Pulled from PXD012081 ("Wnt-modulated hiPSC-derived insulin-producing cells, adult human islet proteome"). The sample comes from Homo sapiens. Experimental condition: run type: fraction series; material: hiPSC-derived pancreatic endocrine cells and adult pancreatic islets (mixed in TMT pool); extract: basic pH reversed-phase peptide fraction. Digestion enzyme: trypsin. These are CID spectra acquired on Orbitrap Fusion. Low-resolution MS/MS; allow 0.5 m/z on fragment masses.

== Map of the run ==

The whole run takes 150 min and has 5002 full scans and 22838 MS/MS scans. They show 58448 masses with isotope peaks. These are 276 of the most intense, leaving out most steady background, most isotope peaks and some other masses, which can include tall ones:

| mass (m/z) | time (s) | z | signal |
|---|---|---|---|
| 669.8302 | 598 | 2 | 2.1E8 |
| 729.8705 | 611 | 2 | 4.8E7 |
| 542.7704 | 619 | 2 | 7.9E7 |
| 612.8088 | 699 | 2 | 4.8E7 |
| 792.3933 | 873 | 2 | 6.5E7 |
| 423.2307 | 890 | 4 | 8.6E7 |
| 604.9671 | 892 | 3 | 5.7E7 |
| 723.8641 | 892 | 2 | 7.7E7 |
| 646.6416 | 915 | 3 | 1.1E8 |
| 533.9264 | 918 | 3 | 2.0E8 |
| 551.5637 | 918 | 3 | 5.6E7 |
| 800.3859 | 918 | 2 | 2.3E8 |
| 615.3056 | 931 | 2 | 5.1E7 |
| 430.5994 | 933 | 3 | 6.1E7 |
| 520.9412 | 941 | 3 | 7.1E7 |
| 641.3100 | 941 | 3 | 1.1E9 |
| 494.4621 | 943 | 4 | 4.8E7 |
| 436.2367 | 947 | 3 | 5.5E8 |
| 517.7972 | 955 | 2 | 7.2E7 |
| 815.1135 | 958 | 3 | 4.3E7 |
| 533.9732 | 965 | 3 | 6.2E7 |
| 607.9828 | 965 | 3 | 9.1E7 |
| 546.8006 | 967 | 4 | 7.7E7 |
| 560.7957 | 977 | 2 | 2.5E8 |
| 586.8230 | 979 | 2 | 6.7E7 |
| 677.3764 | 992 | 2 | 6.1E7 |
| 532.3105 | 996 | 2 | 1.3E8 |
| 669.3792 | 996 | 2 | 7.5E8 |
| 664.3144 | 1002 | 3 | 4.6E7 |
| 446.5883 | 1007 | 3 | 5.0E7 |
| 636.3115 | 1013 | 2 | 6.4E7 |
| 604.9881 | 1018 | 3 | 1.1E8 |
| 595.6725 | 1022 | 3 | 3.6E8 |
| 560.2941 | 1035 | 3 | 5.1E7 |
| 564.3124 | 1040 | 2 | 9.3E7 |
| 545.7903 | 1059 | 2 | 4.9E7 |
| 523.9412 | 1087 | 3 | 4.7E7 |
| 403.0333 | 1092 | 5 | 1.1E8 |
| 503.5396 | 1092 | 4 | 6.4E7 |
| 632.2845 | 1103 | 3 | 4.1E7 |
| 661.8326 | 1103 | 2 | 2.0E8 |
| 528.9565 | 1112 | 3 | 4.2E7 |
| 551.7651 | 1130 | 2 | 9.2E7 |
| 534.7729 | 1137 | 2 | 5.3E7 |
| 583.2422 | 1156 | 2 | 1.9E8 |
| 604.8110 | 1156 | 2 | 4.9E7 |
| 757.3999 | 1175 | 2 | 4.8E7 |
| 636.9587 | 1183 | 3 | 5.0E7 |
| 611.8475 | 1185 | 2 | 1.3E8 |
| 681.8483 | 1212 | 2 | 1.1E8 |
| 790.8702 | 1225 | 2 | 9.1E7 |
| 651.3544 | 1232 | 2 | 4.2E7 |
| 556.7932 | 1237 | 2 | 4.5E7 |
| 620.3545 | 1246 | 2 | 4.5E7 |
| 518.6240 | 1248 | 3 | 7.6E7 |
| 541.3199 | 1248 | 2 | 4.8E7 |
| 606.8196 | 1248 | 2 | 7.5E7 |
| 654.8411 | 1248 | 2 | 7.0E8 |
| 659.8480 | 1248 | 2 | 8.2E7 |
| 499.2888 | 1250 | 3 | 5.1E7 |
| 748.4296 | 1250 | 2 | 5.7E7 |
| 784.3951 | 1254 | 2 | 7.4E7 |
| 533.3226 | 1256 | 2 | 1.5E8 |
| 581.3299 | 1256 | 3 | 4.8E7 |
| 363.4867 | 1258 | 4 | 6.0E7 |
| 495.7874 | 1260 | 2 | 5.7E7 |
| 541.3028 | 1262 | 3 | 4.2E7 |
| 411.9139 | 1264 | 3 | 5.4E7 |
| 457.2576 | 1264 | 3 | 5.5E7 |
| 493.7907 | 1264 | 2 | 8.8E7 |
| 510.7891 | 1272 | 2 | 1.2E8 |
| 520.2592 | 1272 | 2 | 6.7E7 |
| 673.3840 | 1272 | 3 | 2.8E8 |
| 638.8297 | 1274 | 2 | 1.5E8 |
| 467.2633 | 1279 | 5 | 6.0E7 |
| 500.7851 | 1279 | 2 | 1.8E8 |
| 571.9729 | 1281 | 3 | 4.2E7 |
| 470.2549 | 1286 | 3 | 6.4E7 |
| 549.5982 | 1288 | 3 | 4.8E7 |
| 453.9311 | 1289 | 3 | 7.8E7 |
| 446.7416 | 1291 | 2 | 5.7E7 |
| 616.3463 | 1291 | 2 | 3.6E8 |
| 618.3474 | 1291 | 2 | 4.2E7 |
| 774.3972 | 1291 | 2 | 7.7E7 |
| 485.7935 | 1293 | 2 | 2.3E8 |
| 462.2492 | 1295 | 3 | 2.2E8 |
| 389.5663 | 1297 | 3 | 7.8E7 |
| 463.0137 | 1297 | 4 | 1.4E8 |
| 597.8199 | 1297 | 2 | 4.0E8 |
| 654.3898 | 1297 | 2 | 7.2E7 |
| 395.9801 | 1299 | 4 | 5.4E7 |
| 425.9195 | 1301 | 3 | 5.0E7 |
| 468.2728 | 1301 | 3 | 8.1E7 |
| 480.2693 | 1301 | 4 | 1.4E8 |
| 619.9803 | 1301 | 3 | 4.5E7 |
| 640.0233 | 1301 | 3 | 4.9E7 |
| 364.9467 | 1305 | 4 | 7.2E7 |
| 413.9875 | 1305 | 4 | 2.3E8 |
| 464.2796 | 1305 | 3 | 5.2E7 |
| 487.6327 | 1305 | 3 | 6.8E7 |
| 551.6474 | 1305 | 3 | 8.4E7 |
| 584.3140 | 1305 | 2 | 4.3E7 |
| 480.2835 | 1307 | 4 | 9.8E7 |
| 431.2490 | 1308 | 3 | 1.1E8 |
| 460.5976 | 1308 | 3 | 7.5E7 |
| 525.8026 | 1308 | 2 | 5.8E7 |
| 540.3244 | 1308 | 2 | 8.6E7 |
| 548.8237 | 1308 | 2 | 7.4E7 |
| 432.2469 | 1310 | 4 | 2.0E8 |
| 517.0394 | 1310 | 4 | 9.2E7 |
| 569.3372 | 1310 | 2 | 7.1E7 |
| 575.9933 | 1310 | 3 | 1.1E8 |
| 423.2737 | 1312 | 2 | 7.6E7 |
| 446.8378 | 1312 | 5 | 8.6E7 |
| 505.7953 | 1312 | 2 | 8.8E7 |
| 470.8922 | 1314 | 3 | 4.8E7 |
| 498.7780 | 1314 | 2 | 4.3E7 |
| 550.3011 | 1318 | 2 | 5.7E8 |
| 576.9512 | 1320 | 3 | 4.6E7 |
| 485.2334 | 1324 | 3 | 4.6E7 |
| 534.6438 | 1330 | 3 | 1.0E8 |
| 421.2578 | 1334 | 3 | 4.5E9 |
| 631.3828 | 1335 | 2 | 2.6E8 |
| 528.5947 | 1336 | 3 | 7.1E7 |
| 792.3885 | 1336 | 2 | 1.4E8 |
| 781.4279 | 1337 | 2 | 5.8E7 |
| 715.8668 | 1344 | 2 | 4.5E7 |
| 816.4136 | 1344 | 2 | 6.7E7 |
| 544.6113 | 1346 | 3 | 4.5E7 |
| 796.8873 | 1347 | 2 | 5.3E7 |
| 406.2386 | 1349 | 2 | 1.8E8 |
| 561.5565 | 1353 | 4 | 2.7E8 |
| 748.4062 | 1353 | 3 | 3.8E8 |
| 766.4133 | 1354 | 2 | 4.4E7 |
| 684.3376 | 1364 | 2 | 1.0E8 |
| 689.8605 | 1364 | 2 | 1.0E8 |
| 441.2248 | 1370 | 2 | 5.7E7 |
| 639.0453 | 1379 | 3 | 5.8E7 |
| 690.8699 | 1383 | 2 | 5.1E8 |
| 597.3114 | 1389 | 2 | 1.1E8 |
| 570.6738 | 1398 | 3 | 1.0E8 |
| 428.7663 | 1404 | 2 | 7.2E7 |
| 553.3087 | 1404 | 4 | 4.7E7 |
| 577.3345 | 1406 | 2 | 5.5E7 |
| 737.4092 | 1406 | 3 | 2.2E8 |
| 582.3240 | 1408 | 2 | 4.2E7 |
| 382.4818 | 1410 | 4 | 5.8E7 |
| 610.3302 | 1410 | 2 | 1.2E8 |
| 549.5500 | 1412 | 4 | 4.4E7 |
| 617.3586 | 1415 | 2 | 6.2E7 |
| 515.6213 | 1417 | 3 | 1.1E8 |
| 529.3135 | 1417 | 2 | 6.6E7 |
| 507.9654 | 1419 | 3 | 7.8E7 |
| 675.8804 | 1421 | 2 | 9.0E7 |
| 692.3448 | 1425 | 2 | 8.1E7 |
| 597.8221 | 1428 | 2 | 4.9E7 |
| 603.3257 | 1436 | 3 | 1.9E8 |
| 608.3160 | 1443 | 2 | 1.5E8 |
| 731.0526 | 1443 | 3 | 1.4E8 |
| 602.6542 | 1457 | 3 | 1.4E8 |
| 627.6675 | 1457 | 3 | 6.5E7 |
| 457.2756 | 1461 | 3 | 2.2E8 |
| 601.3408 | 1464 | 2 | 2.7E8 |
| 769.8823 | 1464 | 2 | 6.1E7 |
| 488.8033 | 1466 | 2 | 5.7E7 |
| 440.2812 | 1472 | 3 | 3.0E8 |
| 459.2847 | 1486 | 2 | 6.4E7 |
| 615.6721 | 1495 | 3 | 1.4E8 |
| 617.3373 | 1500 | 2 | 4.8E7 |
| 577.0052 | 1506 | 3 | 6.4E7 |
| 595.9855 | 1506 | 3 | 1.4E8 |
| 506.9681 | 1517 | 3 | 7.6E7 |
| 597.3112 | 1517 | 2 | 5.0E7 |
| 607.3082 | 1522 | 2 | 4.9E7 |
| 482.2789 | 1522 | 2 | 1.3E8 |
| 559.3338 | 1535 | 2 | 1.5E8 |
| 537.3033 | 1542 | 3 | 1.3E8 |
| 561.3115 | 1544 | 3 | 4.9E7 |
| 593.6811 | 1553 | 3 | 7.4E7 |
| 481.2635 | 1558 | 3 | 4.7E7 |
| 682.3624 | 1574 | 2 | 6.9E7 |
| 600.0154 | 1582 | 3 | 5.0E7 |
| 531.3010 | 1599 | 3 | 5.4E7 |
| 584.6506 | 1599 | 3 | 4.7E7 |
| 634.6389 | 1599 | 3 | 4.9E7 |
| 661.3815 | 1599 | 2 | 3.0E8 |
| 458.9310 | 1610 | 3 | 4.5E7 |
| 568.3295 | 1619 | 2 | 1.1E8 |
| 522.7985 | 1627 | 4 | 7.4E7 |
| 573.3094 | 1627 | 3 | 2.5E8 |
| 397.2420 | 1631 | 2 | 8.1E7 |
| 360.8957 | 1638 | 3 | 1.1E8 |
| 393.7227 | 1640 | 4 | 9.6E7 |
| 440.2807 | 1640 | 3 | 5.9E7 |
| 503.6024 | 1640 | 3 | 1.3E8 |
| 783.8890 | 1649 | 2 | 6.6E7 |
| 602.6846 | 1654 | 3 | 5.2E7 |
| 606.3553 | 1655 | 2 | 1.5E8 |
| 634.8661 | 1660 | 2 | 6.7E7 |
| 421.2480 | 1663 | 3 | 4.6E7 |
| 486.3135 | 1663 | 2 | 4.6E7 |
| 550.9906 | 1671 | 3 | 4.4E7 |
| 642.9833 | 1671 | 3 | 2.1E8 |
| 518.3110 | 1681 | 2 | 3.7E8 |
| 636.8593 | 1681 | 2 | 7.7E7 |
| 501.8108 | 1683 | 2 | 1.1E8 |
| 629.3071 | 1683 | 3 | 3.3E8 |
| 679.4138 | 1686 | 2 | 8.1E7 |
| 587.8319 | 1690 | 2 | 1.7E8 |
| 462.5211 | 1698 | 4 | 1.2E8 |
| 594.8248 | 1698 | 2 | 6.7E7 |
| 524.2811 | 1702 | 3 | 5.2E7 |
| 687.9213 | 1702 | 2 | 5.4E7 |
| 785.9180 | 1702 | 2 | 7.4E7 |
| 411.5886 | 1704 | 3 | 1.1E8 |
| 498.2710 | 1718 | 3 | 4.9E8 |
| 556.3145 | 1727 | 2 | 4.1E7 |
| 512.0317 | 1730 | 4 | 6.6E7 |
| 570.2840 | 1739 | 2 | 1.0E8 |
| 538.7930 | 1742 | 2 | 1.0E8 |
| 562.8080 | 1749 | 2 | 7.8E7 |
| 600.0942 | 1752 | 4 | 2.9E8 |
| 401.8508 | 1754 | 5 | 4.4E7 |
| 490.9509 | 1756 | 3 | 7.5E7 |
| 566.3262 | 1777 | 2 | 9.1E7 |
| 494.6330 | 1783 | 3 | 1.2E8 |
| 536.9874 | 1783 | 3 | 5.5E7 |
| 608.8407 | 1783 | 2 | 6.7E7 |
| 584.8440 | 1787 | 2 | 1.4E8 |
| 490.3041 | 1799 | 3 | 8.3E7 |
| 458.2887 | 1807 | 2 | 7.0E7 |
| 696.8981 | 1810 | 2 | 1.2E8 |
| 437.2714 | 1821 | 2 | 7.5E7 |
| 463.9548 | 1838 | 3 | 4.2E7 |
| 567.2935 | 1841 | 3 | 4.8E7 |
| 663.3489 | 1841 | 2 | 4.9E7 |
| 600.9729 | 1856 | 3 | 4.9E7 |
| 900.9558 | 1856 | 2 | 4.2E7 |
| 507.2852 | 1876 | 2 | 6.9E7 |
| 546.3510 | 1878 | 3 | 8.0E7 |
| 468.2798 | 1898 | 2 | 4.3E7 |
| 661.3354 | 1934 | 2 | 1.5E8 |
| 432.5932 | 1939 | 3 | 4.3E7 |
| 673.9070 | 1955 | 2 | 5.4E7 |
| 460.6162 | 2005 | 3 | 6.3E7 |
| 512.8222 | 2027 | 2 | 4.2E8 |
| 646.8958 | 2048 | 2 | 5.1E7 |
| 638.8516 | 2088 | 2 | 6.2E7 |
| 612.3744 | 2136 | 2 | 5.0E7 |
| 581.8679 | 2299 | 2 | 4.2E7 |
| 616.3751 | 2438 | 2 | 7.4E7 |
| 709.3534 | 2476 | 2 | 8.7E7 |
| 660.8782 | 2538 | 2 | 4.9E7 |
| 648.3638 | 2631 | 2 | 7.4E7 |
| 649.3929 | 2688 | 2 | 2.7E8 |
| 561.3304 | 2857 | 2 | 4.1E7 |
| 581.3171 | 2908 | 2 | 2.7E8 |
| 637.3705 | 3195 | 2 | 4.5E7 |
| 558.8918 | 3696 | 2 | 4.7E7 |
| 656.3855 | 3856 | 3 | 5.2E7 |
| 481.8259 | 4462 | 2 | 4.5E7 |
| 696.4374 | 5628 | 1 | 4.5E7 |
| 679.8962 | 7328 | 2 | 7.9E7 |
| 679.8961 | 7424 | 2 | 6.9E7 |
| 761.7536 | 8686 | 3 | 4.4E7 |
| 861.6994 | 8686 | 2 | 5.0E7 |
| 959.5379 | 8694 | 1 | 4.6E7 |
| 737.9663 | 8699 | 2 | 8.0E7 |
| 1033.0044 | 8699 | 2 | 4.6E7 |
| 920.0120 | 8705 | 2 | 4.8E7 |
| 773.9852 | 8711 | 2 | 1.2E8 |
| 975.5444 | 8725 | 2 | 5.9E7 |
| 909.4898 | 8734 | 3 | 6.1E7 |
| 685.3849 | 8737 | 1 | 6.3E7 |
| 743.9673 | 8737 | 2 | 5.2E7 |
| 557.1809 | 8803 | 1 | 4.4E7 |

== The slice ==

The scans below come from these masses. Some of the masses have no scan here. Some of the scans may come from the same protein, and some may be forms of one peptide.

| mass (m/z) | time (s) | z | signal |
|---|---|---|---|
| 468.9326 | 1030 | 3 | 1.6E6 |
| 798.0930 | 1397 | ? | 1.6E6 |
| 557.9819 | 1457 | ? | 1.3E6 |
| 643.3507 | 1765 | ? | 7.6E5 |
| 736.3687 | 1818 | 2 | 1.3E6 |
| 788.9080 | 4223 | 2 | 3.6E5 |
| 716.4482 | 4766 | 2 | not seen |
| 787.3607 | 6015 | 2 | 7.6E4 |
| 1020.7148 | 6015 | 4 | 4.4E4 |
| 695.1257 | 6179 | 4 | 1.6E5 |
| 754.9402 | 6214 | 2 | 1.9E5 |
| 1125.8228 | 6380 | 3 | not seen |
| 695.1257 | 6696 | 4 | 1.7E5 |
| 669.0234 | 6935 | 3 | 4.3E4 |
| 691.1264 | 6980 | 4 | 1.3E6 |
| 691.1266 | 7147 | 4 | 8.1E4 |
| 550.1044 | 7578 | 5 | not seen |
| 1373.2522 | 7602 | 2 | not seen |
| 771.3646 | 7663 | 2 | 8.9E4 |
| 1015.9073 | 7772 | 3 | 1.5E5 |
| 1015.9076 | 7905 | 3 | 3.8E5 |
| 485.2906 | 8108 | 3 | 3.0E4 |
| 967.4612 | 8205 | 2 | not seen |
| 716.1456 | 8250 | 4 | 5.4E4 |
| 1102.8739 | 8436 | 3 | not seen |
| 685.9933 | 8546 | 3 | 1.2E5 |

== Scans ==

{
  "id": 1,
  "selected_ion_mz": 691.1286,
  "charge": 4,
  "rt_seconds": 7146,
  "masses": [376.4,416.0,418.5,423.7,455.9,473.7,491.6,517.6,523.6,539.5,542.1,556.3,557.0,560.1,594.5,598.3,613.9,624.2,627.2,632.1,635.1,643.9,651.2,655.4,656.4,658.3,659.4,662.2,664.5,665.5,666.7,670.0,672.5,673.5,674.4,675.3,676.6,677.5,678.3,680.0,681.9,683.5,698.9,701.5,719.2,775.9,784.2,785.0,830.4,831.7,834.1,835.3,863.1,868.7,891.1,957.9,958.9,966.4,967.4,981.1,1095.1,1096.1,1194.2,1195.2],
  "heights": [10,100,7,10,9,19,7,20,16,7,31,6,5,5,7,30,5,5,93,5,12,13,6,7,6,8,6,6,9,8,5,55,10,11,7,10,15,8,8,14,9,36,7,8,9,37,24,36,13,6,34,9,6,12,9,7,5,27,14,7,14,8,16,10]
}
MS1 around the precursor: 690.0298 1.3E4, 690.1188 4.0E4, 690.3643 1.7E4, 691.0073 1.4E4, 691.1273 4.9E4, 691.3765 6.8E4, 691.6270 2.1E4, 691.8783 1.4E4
First choice: (tmt)-ESGTDDFNVW(ox)IGLHDPK(tmt)K(tmt)
Match probability: 0.90
Interpreted peaks: y3^2 at 416.0; y5^2 at 542.1; y6^2 or b9^2 at 598.3; y8^2 at 683.5; b5 at 719.2; y9^2 or b12^2 at 784.2; y3 at 830.4; b6 or y10^2 at 834.1; y11^2 at 891.1; b15^2 at 966.4; b7 at 981.1; b8 at 1095.1; b8 iso1 at 1096.1; b9 at 1194.2; b9 iso1 at 1195.2

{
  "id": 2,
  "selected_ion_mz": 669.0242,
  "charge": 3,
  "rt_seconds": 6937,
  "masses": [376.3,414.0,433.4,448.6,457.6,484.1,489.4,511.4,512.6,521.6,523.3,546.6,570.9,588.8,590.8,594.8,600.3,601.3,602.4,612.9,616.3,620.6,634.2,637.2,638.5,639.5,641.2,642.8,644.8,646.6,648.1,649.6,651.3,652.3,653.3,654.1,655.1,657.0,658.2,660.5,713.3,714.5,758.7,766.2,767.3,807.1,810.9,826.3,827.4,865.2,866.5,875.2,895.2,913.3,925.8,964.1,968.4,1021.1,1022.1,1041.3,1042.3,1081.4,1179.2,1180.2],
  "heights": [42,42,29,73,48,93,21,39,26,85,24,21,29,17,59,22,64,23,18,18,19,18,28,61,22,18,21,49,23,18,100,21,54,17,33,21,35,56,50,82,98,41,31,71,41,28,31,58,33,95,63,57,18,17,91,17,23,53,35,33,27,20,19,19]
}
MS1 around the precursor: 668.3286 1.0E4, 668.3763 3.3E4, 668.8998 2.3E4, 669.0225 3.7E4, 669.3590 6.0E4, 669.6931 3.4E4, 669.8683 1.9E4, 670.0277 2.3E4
First choice: (tmt)-AIGELLSAGVVDQHETH
Match probability: 0.99
Interpreted peaks: b2 at 414.0; y7^2 at 433.4; y9^2 at 511.4; b9^2 at 521.6; y4 at 523.3; y10^2 at 546.6; b10^2 at 570.9; b4 at 600.3; b4 iso1 at 601.3; b11^2 at 620.6; y12^2 at 646.6; y5 at 651.3; y5 iso1 at 652.3; b5 at 713.3; b5 iso1 at 714.5; y6 at 766.2; y6 iso1 at 767.3; b14^2 at 810.9; b6 at 826.3; b6 iso1 at 827.4; y7 at 865.2; b15^2 at 875.2; b7 at 913.3; b16^2 at 925.8; y8 at 964.1; y9 at 1021.1; y9 iso1 at 1022.1; y11 at 1179.2

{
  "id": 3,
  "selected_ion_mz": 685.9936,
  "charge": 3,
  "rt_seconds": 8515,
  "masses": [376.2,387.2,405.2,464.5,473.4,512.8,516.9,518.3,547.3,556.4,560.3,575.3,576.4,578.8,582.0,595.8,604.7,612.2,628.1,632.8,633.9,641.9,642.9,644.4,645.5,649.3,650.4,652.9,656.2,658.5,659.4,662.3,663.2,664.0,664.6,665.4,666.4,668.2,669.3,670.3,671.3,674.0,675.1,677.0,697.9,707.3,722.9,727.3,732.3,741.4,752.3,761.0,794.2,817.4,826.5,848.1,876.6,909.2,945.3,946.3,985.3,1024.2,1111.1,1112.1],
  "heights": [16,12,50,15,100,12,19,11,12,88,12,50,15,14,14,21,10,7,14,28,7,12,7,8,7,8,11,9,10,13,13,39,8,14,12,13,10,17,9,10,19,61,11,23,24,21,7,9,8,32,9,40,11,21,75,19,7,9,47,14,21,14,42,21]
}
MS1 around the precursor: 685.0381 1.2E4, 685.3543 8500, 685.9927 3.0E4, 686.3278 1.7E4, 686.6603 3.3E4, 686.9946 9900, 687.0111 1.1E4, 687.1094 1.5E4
First choice: (tmt)-LGC(cam)FSDDSPWSGITER
Match probability: 0.99
Interpreted peaks: y3-H2O at 387.2; y3 at 405.2; y8^2 at 473.4; y9^2 at 516.9; y4 at 518.3; b8^2 at 556.4; b3 at 560.3; y5 at 575.3; y5 iso1 at 576.4; b9^2 at 604.7; y6-H2O at 644.4; y6 at 662.3; y6 iso1 at 663.2; b10^2 at 697.9; b4 at 707.3; b11-H2O^2 at 732.3; b11^2 at 741.4; b12-H2O^2 at 761.0; b5 at 794.2; b13-H2O^2 at 817.4; b13^2 at 826.5; b6 at 909.2; y8 at 945.3; y8 iso1 at 946.3; b7 at 1024.2

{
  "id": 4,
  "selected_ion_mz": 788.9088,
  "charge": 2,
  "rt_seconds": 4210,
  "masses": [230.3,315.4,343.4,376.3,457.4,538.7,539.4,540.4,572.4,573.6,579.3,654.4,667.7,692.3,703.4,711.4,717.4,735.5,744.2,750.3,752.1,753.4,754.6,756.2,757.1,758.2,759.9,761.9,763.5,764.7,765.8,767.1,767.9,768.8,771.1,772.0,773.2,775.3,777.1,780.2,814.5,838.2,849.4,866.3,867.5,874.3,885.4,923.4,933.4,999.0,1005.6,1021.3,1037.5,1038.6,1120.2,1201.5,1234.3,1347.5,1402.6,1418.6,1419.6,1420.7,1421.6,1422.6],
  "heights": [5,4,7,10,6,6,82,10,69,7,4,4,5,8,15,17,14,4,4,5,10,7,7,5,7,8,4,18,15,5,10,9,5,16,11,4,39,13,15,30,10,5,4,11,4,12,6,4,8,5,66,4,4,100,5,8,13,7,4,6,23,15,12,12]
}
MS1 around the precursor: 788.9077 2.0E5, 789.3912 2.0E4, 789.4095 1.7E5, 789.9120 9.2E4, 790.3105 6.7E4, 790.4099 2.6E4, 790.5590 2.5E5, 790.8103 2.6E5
First choice: (tmt)-LNDMYGDYK(tmt)
Match probability: 0.99
Interpreted peaks: a1 at 315.4; b1 at 343.4; y1 at 376.3; b2 at 457.4; y2 at 539.4; y2 iso1 at 540.4; b3 at 572.4; b3 iso1 at 573.6; y3 at 654.4; b4 at 703.4; y4 at 711.4; p-H2O^2 at 780.2; b5-NH3 at 849.4; b6 at 923.4; y6 at 1005.6; b7 at 1038.6; b8 at 1201.5

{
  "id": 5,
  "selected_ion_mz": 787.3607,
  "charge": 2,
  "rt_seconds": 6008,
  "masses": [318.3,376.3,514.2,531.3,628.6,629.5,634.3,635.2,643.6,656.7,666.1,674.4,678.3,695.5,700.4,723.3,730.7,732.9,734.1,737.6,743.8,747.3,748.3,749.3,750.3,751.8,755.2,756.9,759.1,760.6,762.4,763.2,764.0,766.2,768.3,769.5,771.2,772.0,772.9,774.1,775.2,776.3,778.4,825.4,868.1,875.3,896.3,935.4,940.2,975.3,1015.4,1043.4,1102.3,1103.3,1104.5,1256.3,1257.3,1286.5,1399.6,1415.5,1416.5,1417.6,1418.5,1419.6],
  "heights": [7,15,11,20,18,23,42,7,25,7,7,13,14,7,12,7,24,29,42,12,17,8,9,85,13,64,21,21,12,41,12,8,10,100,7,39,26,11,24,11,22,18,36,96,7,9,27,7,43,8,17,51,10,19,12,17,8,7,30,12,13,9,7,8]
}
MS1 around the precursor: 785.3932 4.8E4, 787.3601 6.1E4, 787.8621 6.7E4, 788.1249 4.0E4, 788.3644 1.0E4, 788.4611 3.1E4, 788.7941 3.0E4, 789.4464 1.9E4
First choice: (tmt)-AW(diox)DDFFPGSDR
Match probability: 0.85
Interpreted peaks: y5-NH3 at 514.2; y5 at 531.3; b3 at 634.3; b3 iso1 at 635.2; y6 at 678.3; b4 at 749.3; b4 iso1 at 750.3; p-H2O^2 at 778.4; y7 at 825.4; b5 at 896.3; y8 at 940.2; a6 at 1015.4; b6 at 1043.4; b10 at 1399.6

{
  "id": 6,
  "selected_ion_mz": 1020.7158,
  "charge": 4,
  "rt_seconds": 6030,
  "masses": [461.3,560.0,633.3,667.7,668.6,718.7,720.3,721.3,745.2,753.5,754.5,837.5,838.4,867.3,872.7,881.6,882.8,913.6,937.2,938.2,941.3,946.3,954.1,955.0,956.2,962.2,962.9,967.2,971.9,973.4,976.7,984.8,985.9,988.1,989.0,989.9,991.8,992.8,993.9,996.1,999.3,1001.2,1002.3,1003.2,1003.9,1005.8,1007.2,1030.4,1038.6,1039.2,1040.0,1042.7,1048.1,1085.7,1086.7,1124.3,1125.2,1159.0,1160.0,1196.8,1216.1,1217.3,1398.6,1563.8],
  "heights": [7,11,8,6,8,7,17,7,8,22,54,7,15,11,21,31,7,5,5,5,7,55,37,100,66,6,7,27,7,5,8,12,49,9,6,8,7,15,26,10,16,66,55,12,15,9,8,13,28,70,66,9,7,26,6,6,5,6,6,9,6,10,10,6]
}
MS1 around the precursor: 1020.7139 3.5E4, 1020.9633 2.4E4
First choice: (tmt)-DETK(tmt)ADTDTAPASFPAPGC(cam)C(cam)ENC(cam)GISFSGDGTQR isolated at M+2
Match probability: 0.98
Interpreted peaks: y4 at 461.3; b6^2 at 560.0; y6 at 633.3; b8^2 at 667.7; y7 at 720.3; y7 iso1 at 721.3; y8 at 867.3; b13^2 at 881.6; y9-NH3 at 937.2; y9 at 954.1; b14^2 at 955.0; y18-NH3^2 or y18-H2O^2 at 992.8; y18^2 at 1001.2; b16^2 at 1039.2; y20^2 at 1085.7; y11 at 1124.3; y11 iso1 at 1125.2; y21^2 at 1159.0; y13 at 1398.6

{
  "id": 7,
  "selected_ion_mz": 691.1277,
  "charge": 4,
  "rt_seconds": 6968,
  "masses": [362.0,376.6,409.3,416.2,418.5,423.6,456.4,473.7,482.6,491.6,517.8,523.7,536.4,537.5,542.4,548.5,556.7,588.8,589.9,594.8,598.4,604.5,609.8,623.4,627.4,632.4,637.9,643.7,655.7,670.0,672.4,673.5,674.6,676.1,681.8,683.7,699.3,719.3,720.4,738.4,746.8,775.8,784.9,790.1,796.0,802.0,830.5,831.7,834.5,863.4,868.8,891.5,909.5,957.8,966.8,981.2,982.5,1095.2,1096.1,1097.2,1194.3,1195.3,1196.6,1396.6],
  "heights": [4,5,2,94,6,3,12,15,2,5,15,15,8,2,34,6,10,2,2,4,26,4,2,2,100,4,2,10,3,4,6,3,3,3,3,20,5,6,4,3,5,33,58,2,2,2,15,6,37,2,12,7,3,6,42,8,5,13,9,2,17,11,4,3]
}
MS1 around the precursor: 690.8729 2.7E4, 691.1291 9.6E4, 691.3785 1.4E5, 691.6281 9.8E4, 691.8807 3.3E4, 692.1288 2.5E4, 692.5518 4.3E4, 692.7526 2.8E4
Same precursor as scan 1, but 3 min earlier. Recurring here: scan 1's b7, b8, b9, b15^2, y3, y3^2 and y8^2.
First choice: (tmt)-ESGTDDFNVW(ox)IGLHDPK(tmt)K(tmt)
Match probability: 0.90
Interpreted peaks: y3^2 at 416.2; y6^2 at 598.4; y8^2 at 683.7; y9^2 at 784.9; y3 at 830.5; b15^2 at 966.8; b7 at 981.2; b8 at 1095.2; b8 iso1 at 1096.1; b9 at 1194.3; b9 iso1 at 1195.3; b10 at 1396.6

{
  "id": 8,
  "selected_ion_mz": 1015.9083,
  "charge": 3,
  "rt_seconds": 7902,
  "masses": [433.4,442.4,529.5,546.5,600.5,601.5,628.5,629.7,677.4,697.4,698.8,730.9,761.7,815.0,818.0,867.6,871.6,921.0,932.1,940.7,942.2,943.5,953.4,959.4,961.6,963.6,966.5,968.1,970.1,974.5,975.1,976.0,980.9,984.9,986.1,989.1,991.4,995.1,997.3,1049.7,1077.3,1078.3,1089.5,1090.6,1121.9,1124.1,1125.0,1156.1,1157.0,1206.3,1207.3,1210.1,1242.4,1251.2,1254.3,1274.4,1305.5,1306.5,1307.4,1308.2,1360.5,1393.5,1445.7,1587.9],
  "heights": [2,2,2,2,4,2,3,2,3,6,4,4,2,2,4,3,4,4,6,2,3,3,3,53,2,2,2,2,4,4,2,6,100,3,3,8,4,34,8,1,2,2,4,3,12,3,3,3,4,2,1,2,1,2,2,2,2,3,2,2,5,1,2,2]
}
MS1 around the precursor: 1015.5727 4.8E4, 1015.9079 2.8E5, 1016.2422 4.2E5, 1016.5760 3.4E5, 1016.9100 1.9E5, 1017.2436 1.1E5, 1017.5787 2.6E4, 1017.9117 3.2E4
First choice: (tmt)-VLSVC(cam)P(ox)SNK(tmt)PAIVEAGGM(ox)QALGK(tmt)
Match probability: 0.25
Other candidates: (tmt)-VLSVC(cam)PSNK(tmt)P(ox)AIVEAGGM(ox)QALGK(tmt), probability 0.15
These differ only in where the modification sits.
Interpreted peaks, assuming the first: y2 at 433.4; b4 at 628.5

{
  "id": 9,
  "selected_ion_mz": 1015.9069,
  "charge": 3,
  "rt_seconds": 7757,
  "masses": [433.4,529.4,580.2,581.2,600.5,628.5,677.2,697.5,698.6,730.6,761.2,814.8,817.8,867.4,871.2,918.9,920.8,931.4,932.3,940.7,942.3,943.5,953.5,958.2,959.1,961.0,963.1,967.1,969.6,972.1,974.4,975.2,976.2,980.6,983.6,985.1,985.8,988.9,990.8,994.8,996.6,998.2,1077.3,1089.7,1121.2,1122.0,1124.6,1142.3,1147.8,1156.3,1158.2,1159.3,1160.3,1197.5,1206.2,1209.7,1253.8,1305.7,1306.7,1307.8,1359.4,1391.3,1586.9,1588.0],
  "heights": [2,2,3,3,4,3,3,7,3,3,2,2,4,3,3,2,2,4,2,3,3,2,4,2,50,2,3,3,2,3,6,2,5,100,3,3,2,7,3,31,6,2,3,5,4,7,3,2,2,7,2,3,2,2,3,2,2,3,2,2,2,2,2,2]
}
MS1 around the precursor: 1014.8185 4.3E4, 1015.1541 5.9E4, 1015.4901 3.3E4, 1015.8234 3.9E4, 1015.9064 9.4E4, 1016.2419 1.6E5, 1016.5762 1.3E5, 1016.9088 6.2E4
First choice: (tmt)-VLSVC(cam)P(ox)SNK(tmt)PAIVEAGGM(ox)QALGK(tmt)
Match probability: 0.35
Interpreted peaks: y2 at 433.4; b4 at 628.5; b9^2 at 730.6; b12^2 at 871.2; b13^2 at 920.8; b14^2 at 985.1; y11 at 1305.7; y11 iso1 at 1306.7; y22^2 at 1359.4; y14 at 1586.9; y14 iso1 at 1588.0

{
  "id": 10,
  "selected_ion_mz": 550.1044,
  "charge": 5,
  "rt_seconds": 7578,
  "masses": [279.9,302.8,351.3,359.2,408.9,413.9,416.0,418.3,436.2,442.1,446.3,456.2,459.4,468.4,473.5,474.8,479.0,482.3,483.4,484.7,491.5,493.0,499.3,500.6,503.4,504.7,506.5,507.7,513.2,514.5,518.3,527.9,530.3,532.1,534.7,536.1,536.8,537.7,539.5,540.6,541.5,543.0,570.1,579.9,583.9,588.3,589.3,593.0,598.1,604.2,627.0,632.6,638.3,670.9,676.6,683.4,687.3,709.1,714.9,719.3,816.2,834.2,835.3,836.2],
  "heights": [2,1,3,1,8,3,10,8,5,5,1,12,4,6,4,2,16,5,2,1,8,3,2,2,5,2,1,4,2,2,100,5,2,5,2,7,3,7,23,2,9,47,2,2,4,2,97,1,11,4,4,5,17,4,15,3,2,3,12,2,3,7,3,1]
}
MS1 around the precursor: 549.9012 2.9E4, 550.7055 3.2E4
First choice: (tmt)-ESGTDDFNVWIGLHDPK(tmt)K(tmt) isolated at M+1
Match probability: 0.98
Interpreted peaks: y3^2 at 416.0; b3 at 503.4; y9^3 at 518.3; y11^3 or b9-H2O^2 at 589.3; b9^2 at 598.1; b4 at 604.2; y12^3 at 638.3; y13^3 at 676.6; y14^3 at 714.9

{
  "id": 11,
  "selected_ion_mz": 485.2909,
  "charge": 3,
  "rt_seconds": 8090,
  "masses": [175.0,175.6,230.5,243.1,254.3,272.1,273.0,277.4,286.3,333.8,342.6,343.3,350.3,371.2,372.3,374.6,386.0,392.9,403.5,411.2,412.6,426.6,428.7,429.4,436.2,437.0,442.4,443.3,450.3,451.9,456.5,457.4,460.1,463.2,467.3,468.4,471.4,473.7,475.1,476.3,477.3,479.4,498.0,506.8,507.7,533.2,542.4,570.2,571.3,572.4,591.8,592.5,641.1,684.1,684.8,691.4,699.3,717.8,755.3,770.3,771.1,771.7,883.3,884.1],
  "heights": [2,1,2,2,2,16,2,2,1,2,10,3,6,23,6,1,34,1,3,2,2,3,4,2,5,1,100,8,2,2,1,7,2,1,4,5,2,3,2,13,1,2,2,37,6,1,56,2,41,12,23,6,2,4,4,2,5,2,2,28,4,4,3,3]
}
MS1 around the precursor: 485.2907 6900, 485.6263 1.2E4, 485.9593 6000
First choice: (tmt)-LVQEALEAVPR
Match probability: 0.99
Interpreted peaks: y2 at 272.1; y6^2 at 342.6; b1 at 343.3; y3 at 371.2; y3 iso1 at 372.3; b5^2 at 386.0; y9^2 or b7^2 at 506.8; b8^2 or a3 at 542.4; y5 at 571.3; y5 iso1 at 572.4; b9^2 at 591.8; b4 at 699.3; b5 at 770.3; b5 iso1 at 771.1; b6 at 883.3

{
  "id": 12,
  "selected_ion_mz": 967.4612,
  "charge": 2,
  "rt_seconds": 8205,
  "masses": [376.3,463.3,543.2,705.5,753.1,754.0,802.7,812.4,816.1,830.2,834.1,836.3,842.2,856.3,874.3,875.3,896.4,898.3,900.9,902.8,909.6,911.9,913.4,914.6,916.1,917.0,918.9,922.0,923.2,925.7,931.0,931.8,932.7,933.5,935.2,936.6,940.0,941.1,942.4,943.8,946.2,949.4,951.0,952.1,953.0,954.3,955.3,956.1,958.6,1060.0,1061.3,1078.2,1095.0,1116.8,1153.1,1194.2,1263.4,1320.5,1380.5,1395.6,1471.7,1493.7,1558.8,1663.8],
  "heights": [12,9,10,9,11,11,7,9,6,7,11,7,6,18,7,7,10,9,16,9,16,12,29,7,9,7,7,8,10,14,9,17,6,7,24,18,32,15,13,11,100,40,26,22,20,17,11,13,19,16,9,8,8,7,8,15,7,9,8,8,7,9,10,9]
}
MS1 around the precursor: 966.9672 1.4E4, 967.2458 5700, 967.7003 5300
First choice: (tmt)-ESGTDDFNVWIGLHD
Match probability: 0.99
Interpreted peaks: b6-H2O at 816.1; b6 at 834.1; b14^2 at 900.9; y8-H2O at 935.2; p-H2O^2 at 958.6; b8-NH3 at 1078.2; b8 at 1095.0; b9 at 1194.2; b10 at 1380.5; b11 at 1493.7

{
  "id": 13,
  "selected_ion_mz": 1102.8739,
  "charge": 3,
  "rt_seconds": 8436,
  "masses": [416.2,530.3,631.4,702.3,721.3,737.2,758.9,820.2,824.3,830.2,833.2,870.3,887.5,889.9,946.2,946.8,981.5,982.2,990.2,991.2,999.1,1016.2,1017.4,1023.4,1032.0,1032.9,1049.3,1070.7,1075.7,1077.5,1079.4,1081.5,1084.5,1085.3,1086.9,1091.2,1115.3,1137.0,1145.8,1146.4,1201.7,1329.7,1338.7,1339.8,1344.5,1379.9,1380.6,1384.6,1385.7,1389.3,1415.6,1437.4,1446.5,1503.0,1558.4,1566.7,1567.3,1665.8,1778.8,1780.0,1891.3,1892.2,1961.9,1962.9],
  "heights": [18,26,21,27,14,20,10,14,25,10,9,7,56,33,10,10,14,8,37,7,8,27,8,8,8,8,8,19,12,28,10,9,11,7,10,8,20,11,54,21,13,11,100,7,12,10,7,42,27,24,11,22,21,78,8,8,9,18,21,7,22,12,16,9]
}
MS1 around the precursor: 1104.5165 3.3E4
First choice: (tmt)-EAM(ox)C(cam)PGVSGEDSSLLLATQVEGQATNLQR
Match probability: 0.98
Interpreted peaks: y3 at 416.2; y4 at 530.3; y5 at 631.4; y6 at 702.3; b4 at 737.2; b14-H2O^2 at 824.3; y7 at 830.2; b14^2 at 833.2; y8-NH3 at 870.3; y8 at 887.5; b15^2 at 889.9; b16^2 at 946.8; b7 at 990.2; b7 iso1 at 991.2; y9 at 1016.2; y9 iso1 at 1017.4; b18-H2O^2 at 1023.4; b18^2 at 1032.9; b8 at 1077.5; y20^2 at 1086.9; y10 or y21^2 at 1115.3; b20-H2O^2 at 1137.0; b20^2 at 1145.8; b21-H2O^2 at 1201.7; b24-H2O^2 at 1329.7; b24^2 at 1338.7; y12 at 1344.5; b25^2 at 1389.3; y13 at 1415.6; b26^2 at 1446.5; b27^2 at 1503.0; b28^2 at 1566.7; b14 at 1665.8; b15 at 1778.8; b15 iso1 at 1780.0

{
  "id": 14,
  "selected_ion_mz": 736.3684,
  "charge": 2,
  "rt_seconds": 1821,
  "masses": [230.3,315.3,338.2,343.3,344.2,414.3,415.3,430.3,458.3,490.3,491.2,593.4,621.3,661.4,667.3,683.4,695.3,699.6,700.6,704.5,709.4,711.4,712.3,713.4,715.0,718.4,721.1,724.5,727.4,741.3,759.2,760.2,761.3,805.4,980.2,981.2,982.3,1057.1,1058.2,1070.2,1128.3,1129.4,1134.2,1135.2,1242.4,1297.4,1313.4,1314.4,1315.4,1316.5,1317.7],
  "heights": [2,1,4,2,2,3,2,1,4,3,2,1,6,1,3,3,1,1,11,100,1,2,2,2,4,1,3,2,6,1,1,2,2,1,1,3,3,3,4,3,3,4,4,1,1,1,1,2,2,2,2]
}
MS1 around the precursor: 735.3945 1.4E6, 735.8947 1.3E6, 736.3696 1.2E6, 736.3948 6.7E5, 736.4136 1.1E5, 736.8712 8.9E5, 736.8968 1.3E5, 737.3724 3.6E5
First choice: (tmt)-EAM(ox)VESIEYR
Match probability: 0.65
Interpreted peaks: y2 at 338.2; y5 at 667.3; p-H2O^2 at 727.4

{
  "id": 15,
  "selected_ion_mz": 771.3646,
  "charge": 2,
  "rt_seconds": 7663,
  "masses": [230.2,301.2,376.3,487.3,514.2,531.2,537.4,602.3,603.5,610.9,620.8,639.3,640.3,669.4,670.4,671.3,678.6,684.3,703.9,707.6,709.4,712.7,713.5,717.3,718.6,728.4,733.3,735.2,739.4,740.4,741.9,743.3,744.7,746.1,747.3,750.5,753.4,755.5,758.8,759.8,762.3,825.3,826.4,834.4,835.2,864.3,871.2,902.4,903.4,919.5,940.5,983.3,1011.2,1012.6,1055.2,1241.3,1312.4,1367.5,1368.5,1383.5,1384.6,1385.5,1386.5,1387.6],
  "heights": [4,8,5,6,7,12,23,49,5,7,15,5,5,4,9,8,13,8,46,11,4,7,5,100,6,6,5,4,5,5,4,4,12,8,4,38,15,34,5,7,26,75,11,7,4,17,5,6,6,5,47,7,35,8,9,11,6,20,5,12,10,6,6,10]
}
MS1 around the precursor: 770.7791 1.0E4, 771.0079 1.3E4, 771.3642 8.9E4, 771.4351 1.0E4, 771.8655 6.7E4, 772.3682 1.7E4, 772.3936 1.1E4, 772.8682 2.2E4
Compared with scan 5, the neutral mass is about 31.99 Da lighter. Recurring here: that scan's y5, y7 and y8. Shifted by that mass: scan 5's b3 to 602.3, b4 to 717.3, b5 to 864.3, b6 to 1011.2, b10 to 1367.5.
First choice: (tmt)-AWDDFFPGSDR
Match probability: 0.99
Interpreted peaks: b1 at 301.2; b2 at 487.3; y5-NH3 at 514.2; y5 at 531.2; b3 at 602.3; b3 iso1 at 603.5; b4 at 717.3; p-H2O^2 at 762.3; y7 at 825.3; y7 iso1 at 826.4; b5 at 864.3; y8 at 940.5; b6 at 1011.2; y9 at 1055.2; y10 at 1241.3; b10 at 1367.5; b10 iso1 at 1368.5

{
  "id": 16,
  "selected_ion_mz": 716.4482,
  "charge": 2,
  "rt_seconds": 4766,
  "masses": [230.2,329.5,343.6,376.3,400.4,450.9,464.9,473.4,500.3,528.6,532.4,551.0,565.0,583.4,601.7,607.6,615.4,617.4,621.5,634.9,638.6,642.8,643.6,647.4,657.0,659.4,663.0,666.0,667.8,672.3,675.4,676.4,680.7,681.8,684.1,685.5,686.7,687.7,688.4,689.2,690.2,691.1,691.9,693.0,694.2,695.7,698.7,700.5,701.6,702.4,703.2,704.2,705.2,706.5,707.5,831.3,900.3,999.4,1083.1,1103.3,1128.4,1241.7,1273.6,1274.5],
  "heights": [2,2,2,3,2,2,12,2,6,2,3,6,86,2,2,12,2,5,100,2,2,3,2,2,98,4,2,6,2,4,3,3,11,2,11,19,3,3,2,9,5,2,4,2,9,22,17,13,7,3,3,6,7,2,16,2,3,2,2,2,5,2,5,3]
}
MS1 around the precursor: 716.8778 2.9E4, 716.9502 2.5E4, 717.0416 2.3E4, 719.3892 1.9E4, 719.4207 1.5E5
First choice: unknown

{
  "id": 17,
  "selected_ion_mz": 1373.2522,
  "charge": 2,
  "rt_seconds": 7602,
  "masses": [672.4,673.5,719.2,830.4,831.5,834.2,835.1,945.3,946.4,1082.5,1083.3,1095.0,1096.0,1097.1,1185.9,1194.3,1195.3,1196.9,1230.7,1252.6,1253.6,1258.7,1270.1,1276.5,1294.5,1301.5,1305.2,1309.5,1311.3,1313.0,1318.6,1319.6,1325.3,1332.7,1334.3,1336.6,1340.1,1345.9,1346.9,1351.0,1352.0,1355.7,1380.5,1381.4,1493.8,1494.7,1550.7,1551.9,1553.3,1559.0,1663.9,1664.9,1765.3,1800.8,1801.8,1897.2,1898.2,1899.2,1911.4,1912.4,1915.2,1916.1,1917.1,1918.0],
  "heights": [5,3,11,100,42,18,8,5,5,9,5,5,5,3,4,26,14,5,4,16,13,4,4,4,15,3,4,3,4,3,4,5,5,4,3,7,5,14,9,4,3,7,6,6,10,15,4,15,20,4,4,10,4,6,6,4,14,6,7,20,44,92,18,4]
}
Against scan 7, the neutral mass is about 15.99 Da lighter. The peaks in common include that scan's b9 and y3. Moved by the same mass: scan 7's b10 to 1380.5.
First choice: (tmt)-ESGTDDFNVWIGLHDPK(tmt)K(tmt)
Match probability: 0.90
Interpreted peaks: b5 at 719.2; y3 at 830.4; y3 iso1 at 831.5; b6 at 834.2; b6 iso1 at 835.1; y4 at 945.3; y5 at 1082.5; y5 iso1 at 1083.3; b9 at 1194.3; b9 iso1 at 1195.3; y7 at 1252.6; y7 iso1 at 1253.6; b10 at 1380.5; b11 at 1493.8; b12 at 1550.7; y9 at 1551.9; b14 at 1800.8; b14 iso1 at 1801.8

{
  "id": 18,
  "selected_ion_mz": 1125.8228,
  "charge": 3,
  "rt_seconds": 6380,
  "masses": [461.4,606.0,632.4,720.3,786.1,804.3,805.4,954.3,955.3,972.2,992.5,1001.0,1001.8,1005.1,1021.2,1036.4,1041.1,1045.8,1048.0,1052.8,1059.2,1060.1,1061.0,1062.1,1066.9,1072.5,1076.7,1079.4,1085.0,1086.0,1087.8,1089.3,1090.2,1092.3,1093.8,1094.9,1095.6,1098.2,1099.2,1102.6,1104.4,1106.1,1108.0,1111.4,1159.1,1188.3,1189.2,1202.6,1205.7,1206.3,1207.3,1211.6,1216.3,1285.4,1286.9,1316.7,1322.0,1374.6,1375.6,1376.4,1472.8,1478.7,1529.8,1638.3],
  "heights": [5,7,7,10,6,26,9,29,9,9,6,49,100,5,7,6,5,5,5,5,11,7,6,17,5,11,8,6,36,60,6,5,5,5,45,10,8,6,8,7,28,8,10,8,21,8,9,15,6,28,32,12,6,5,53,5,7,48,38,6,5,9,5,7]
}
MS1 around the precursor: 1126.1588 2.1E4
First choice: (tmt)-ADTDTAPASFPAPGC(cam)C(cam)ENC(cam)GISFSGDGTQR
Match probability: 0.90
Interpreted peaks: y7 at 720.3; b6 at 804.3; b6 iso1 at 805.4; y9 at 954.3; y9 iso1 at 955.3; b8 at 972.2; y18^2 at 1001.8; b9 at 1059.2; b9 iso1 at 1060.1; y20-NH3^2 or y20-H2O^2 at 1076.7; y20^2 at 1085.0; y21^2 at 1159.1; y22^2 or b21-H2O^2 at 1202.6; b10 at 1206.3; b21^2 at 1211.6; b11-H2O at 1285.4; y24^2 at 1286.9; y25^2 at 1322.0; b12 at 1374.6; b12 iso1 at 1375.6

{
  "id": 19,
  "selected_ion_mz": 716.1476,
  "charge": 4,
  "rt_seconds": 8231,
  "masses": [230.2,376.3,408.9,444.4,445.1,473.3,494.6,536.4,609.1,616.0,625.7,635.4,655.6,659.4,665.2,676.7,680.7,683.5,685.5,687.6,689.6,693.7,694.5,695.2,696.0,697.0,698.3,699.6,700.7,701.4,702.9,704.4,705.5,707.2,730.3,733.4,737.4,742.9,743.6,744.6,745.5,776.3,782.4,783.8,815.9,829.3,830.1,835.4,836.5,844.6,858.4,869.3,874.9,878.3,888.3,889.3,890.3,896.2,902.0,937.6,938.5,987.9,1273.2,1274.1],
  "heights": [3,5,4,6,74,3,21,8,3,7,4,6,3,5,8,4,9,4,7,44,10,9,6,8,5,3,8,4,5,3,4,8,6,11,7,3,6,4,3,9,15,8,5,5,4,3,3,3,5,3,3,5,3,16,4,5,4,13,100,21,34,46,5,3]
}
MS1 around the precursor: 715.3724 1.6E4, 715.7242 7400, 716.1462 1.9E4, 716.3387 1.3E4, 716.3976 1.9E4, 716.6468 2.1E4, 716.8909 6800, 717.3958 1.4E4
First choice: (tmt)-WK(tmt)DVPC(cam)EDK(tmt)FSFVC(cam)K(tmt)
Match probability: 0.90
Interpreted peaks: y1 at 376.3; b3^2 at 445.1; b4^2 at 494.6; y2 at 536.4; y3 at 635.4; y7^2 or b7^2 at 687.6; b8^2 or y8^2 at 744.6; y4 at 782.4; y11^2 at 938.5; y12^2 at 987.9

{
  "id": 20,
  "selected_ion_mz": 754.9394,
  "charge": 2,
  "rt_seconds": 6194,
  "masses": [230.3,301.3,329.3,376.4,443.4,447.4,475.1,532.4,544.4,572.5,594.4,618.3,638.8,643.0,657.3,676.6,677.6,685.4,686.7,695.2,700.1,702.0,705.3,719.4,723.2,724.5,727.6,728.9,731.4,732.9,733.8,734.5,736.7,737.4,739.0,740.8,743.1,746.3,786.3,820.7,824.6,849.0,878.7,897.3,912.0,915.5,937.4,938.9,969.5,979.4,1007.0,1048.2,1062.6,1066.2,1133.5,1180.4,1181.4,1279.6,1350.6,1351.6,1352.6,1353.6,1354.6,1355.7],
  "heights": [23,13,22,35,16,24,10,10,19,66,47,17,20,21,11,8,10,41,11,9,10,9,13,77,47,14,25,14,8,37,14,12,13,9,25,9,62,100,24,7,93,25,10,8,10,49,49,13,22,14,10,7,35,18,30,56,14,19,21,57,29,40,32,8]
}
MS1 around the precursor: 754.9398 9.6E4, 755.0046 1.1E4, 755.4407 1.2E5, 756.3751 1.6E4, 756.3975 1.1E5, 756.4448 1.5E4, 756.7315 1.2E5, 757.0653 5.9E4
First choice: (tmt)-VNEAFETLK(tmt)
Match probability: 0.55
Interpreted peaks: a1 at 301.3; b1 at 329.3; y1 at 376.4; b2 at 443.4; a3 at 544.4; b3 at 572.5; y4 at 719.4; p-H2O^2 at 746.3; y6 at 937.4; b8 at 1133.5; y8 at 1180.4; y8 iso1 at 1181.4

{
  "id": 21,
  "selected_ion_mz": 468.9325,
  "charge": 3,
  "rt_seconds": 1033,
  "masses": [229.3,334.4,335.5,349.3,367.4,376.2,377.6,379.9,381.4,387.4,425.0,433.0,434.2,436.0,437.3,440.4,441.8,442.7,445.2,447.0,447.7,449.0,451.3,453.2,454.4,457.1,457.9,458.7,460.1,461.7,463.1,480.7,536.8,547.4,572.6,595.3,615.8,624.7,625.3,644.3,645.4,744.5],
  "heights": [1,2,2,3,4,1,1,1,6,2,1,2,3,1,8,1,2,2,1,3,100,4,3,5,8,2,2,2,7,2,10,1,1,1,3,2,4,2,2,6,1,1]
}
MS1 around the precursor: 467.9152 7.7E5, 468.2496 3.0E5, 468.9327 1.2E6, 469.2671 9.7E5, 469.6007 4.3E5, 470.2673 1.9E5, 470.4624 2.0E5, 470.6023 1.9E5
First choice: (tmt)-RVM(ox)EPLTASR
Match probability: 0.90
Interpreted peaks: b4^2 at 381.4; y4 at 434.2; p-H2O^3 at 463.1; b9^2 at 615.8; y6 at 644.3; y6 iso1 at 645.4

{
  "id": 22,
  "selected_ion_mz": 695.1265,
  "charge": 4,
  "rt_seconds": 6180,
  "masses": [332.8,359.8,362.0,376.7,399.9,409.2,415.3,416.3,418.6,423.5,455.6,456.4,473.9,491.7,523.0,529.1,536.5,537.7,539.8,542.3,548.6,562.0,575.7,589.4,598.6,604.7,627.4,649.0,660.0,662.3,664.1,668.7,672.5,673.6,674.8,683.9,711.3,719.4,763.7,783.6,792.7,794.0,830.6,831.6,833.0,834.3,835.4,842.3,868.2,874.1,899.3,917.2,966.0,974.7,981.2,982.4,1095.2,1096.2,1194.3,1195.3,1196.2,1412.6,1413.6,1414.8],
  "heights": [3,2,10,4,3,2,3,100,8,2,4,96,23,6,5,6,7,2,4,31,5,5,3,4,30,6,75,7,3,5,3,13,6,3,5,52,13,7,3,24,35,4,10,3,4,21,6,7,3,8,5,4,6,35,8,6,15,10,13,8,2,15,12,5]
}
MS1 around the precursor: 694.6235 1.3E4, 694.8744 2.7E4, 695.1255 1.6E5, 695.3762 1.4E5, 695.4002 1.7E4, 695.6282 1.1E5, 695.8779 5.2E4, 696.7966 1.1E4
Relative to scan 17, this peptide measures about 31.99 Da heavier. The peaks in common include scan 17's b6, b9 and y3. Shifted by that mass: scan 17's b10 to 1412.6.
First choice: (tmt)-ESGTDDFNVW(diox)IGLHDPK(tmt)K(tmt)
Match probability: 0.90
Interpreted peaks: y3^2 at 416.3; y5^2 at 542.3; y6^2 at 598.6; y8^2 at 683.9; y9^2 at 792.7; y3 at 830.6; y3 iso1 at 831.6; b6 at 834.3; b6 iso1 at 835.4; b15^2 at 974.7; b7 at 981.2; b8 at 1095.2; b8 iso1 at 1096.2; b9 at 1194.3; b9 iso1 at 1195.3; b10 at 1412.6; b10 iso1 at 1413.6

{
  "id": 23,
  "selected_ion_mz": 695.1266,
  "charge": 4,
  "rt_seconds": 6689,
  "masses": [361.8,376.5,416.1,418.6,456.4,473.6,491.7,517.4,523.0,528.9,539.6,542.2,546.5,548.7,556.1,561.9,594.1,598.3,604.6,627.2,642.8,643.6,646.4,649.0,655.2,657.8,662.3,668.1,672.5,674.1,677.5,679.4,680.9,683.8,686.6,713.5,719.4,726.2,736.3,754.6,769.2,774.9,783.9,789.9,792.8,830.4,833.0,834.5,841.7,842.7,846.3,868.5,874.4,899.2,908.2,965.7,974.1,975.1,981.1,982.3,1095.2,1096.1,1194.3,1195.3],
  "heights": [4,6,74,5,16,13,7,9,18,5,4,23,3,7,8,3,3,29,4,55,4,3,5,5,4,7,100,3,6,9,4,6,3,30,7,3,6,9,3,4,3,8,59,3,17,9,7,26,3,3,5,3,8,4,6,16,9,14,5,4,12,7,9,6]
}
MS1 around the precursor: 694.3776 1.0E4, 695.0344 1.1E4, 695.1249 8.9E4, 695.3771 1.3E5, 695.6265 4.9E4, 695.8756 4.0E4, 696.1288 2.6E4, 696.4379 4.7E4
The same precursor as scan 22, but 8 min later. Shared peaks include that scan's b7, b8, b9, y3, y3^2, y5^2, y8^2 and y9^2.
First choice: (tmt)-ESGTDDFNVW(diox)IGLHDPK(tmt)K(tmt)
Match probability: 0.90
Interpreted peaks: y3^2 at 416.1; y4^2 at 473.6; y5^2 at 542.2; y6^2 or b9^2 at 598.3; y7^2 at 627.2; y8^2 at 683.8; y9^2 at 792.8; y3 at 830.4; b15-H2O^2 or b15-NH3^2 at 965.7; b15^2 at 974.1; b7 at 981.1; b7 iso1 at 982.3; b8 at 1095.2; b8 iso1 at 1096.1; b9 at 1194.3; b9 iso1 at 1195.3

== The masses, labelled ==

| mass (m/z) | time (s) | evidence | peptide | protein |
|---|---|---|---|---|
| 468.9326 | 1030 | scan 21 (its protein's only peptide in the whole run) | (tmt)-RVM(ox)EPLTASR | PPAN (rests on one peptide) |
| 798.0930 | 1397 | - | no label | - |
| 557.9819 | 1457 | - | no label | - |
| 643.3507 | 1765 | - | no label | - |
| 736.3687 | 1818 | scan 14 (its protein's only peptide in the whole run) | (tmt)-EAM(ox)VESIEYR (uncertain) | PLA2G4A, if the peptide is right (rests on one peptide) |
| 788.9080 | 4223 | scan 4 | (tmt)-LNDMYGDYK(tmt) | SLC16A1 |
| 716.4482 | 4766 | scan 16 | no label | - |
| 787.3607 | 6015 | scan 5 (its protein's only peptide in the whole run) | (tmt)-AW(diox)DDFFPGSDR | ARL6IP5 (rests on one peptide) |
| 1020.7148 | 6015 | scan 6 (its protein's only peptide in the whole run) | (tmt)-DETK(tmt)ADTDTAPASFPAPGC(cam)C(cam)ENC(cam)GISFSGDGTQR isolated at M+2 | MBD1 (rests on one peptide) |
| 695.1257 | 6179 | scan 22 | (tmt)-ESGTDDFNVW(diox)IGLHDPK(tmt)K(tmt) | REG1A |
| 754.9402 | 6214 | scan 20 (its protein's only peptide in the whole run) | (tmt)-VNEAFETLK(tmt) (uncertain) | MYOD1, if the peptide is right (rests on one peptide) |
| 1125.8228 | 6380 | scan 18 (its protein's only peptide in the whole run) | (tmt)-ADTDTAPASFPAPGC(cam)C(cam)ENC(cam)GISFSGDGTQR | MBD1 (rests on one peptide) |
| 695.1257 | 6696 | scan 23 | (tmt)-ESGTDDFNVW(diox)IGLHDPK(tmt)K(tmt) | REG1A |
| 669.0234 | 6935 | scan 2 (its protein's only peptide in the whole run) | (tmt)-AIGELLSAGVVDQHETH | SUGCT (rests on one peptide) |
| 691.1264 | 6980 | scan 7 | (tmt)-ESGTDDFNVW(ox)IGLHDPK(tmt)K(tmt) | REG1A |
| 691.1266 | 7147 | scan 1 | (tmt)-ESGTDDFNVW(ox)IGLHDPK(tmt)K(tmt) | REG1A |
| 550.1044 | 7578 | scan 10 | (tmt)-ESGTDDFNVWIGLHDPK(tmt)K(tmt) isolated at M+1 | REG1A |
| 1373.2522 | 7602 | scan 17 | (tmt)-ESGTDDFNVWIGLHDPK(tmt)K(tmt) | REG1A |
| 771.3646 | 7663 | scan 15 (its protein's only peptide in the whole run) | (tmt)-AWDDFFPGSDR | ARL6IP5 (rests on one peptide) |
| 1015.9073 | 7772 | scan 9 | (tmt)-VLSVC(cam)P(ox)SNK(tmt)PAIVEAGGM(ox)QALGK(tmt) (only a guess) | JUP, if the peptide is right |
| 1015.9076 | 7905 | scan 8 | (tmt)-VLSVC(cam)P(ox)SNK(tmt)PAIVEAGGM(ox)QALGK(tmt) (only a guess) | JUP, if the peptide is right |
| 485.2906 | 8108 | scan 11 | (tmt)-LVQEALEAVPR | PWP2 |
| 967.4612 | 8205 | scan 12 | (tmt)-ESGTDDFNVWIGLHD | REG1A |
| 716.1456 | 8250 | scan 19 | (tmt)-WK(tmt)DVPC(cam)EDK(tmt)FSFVC(cam)K(tmt) | REG1A |
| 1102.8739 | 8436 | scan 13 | (tmt)-EAM(ox)C(cam)PGVSGEDSSLLLATQVEGQATNLQR | JUP |
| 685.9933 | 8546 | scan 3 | (tmt)-LGC(cam)FSDDSPWSGITER | PNLIP |

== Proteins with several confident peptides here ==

- Scans 1, 7, 10, 12, 17, 19, 22 and 23: 3 peptides of Lithostathine-1-alpha (REG1A, P05451). These scans cover residues 90-107 and 149-163 of its 166 residues.
- Scans 6 and 18: 2 peptides of Methyl-CpG-binding domain protein 1 (MBD1, Q9UIS9). These scans cover residues 114-147 of its 605 residues.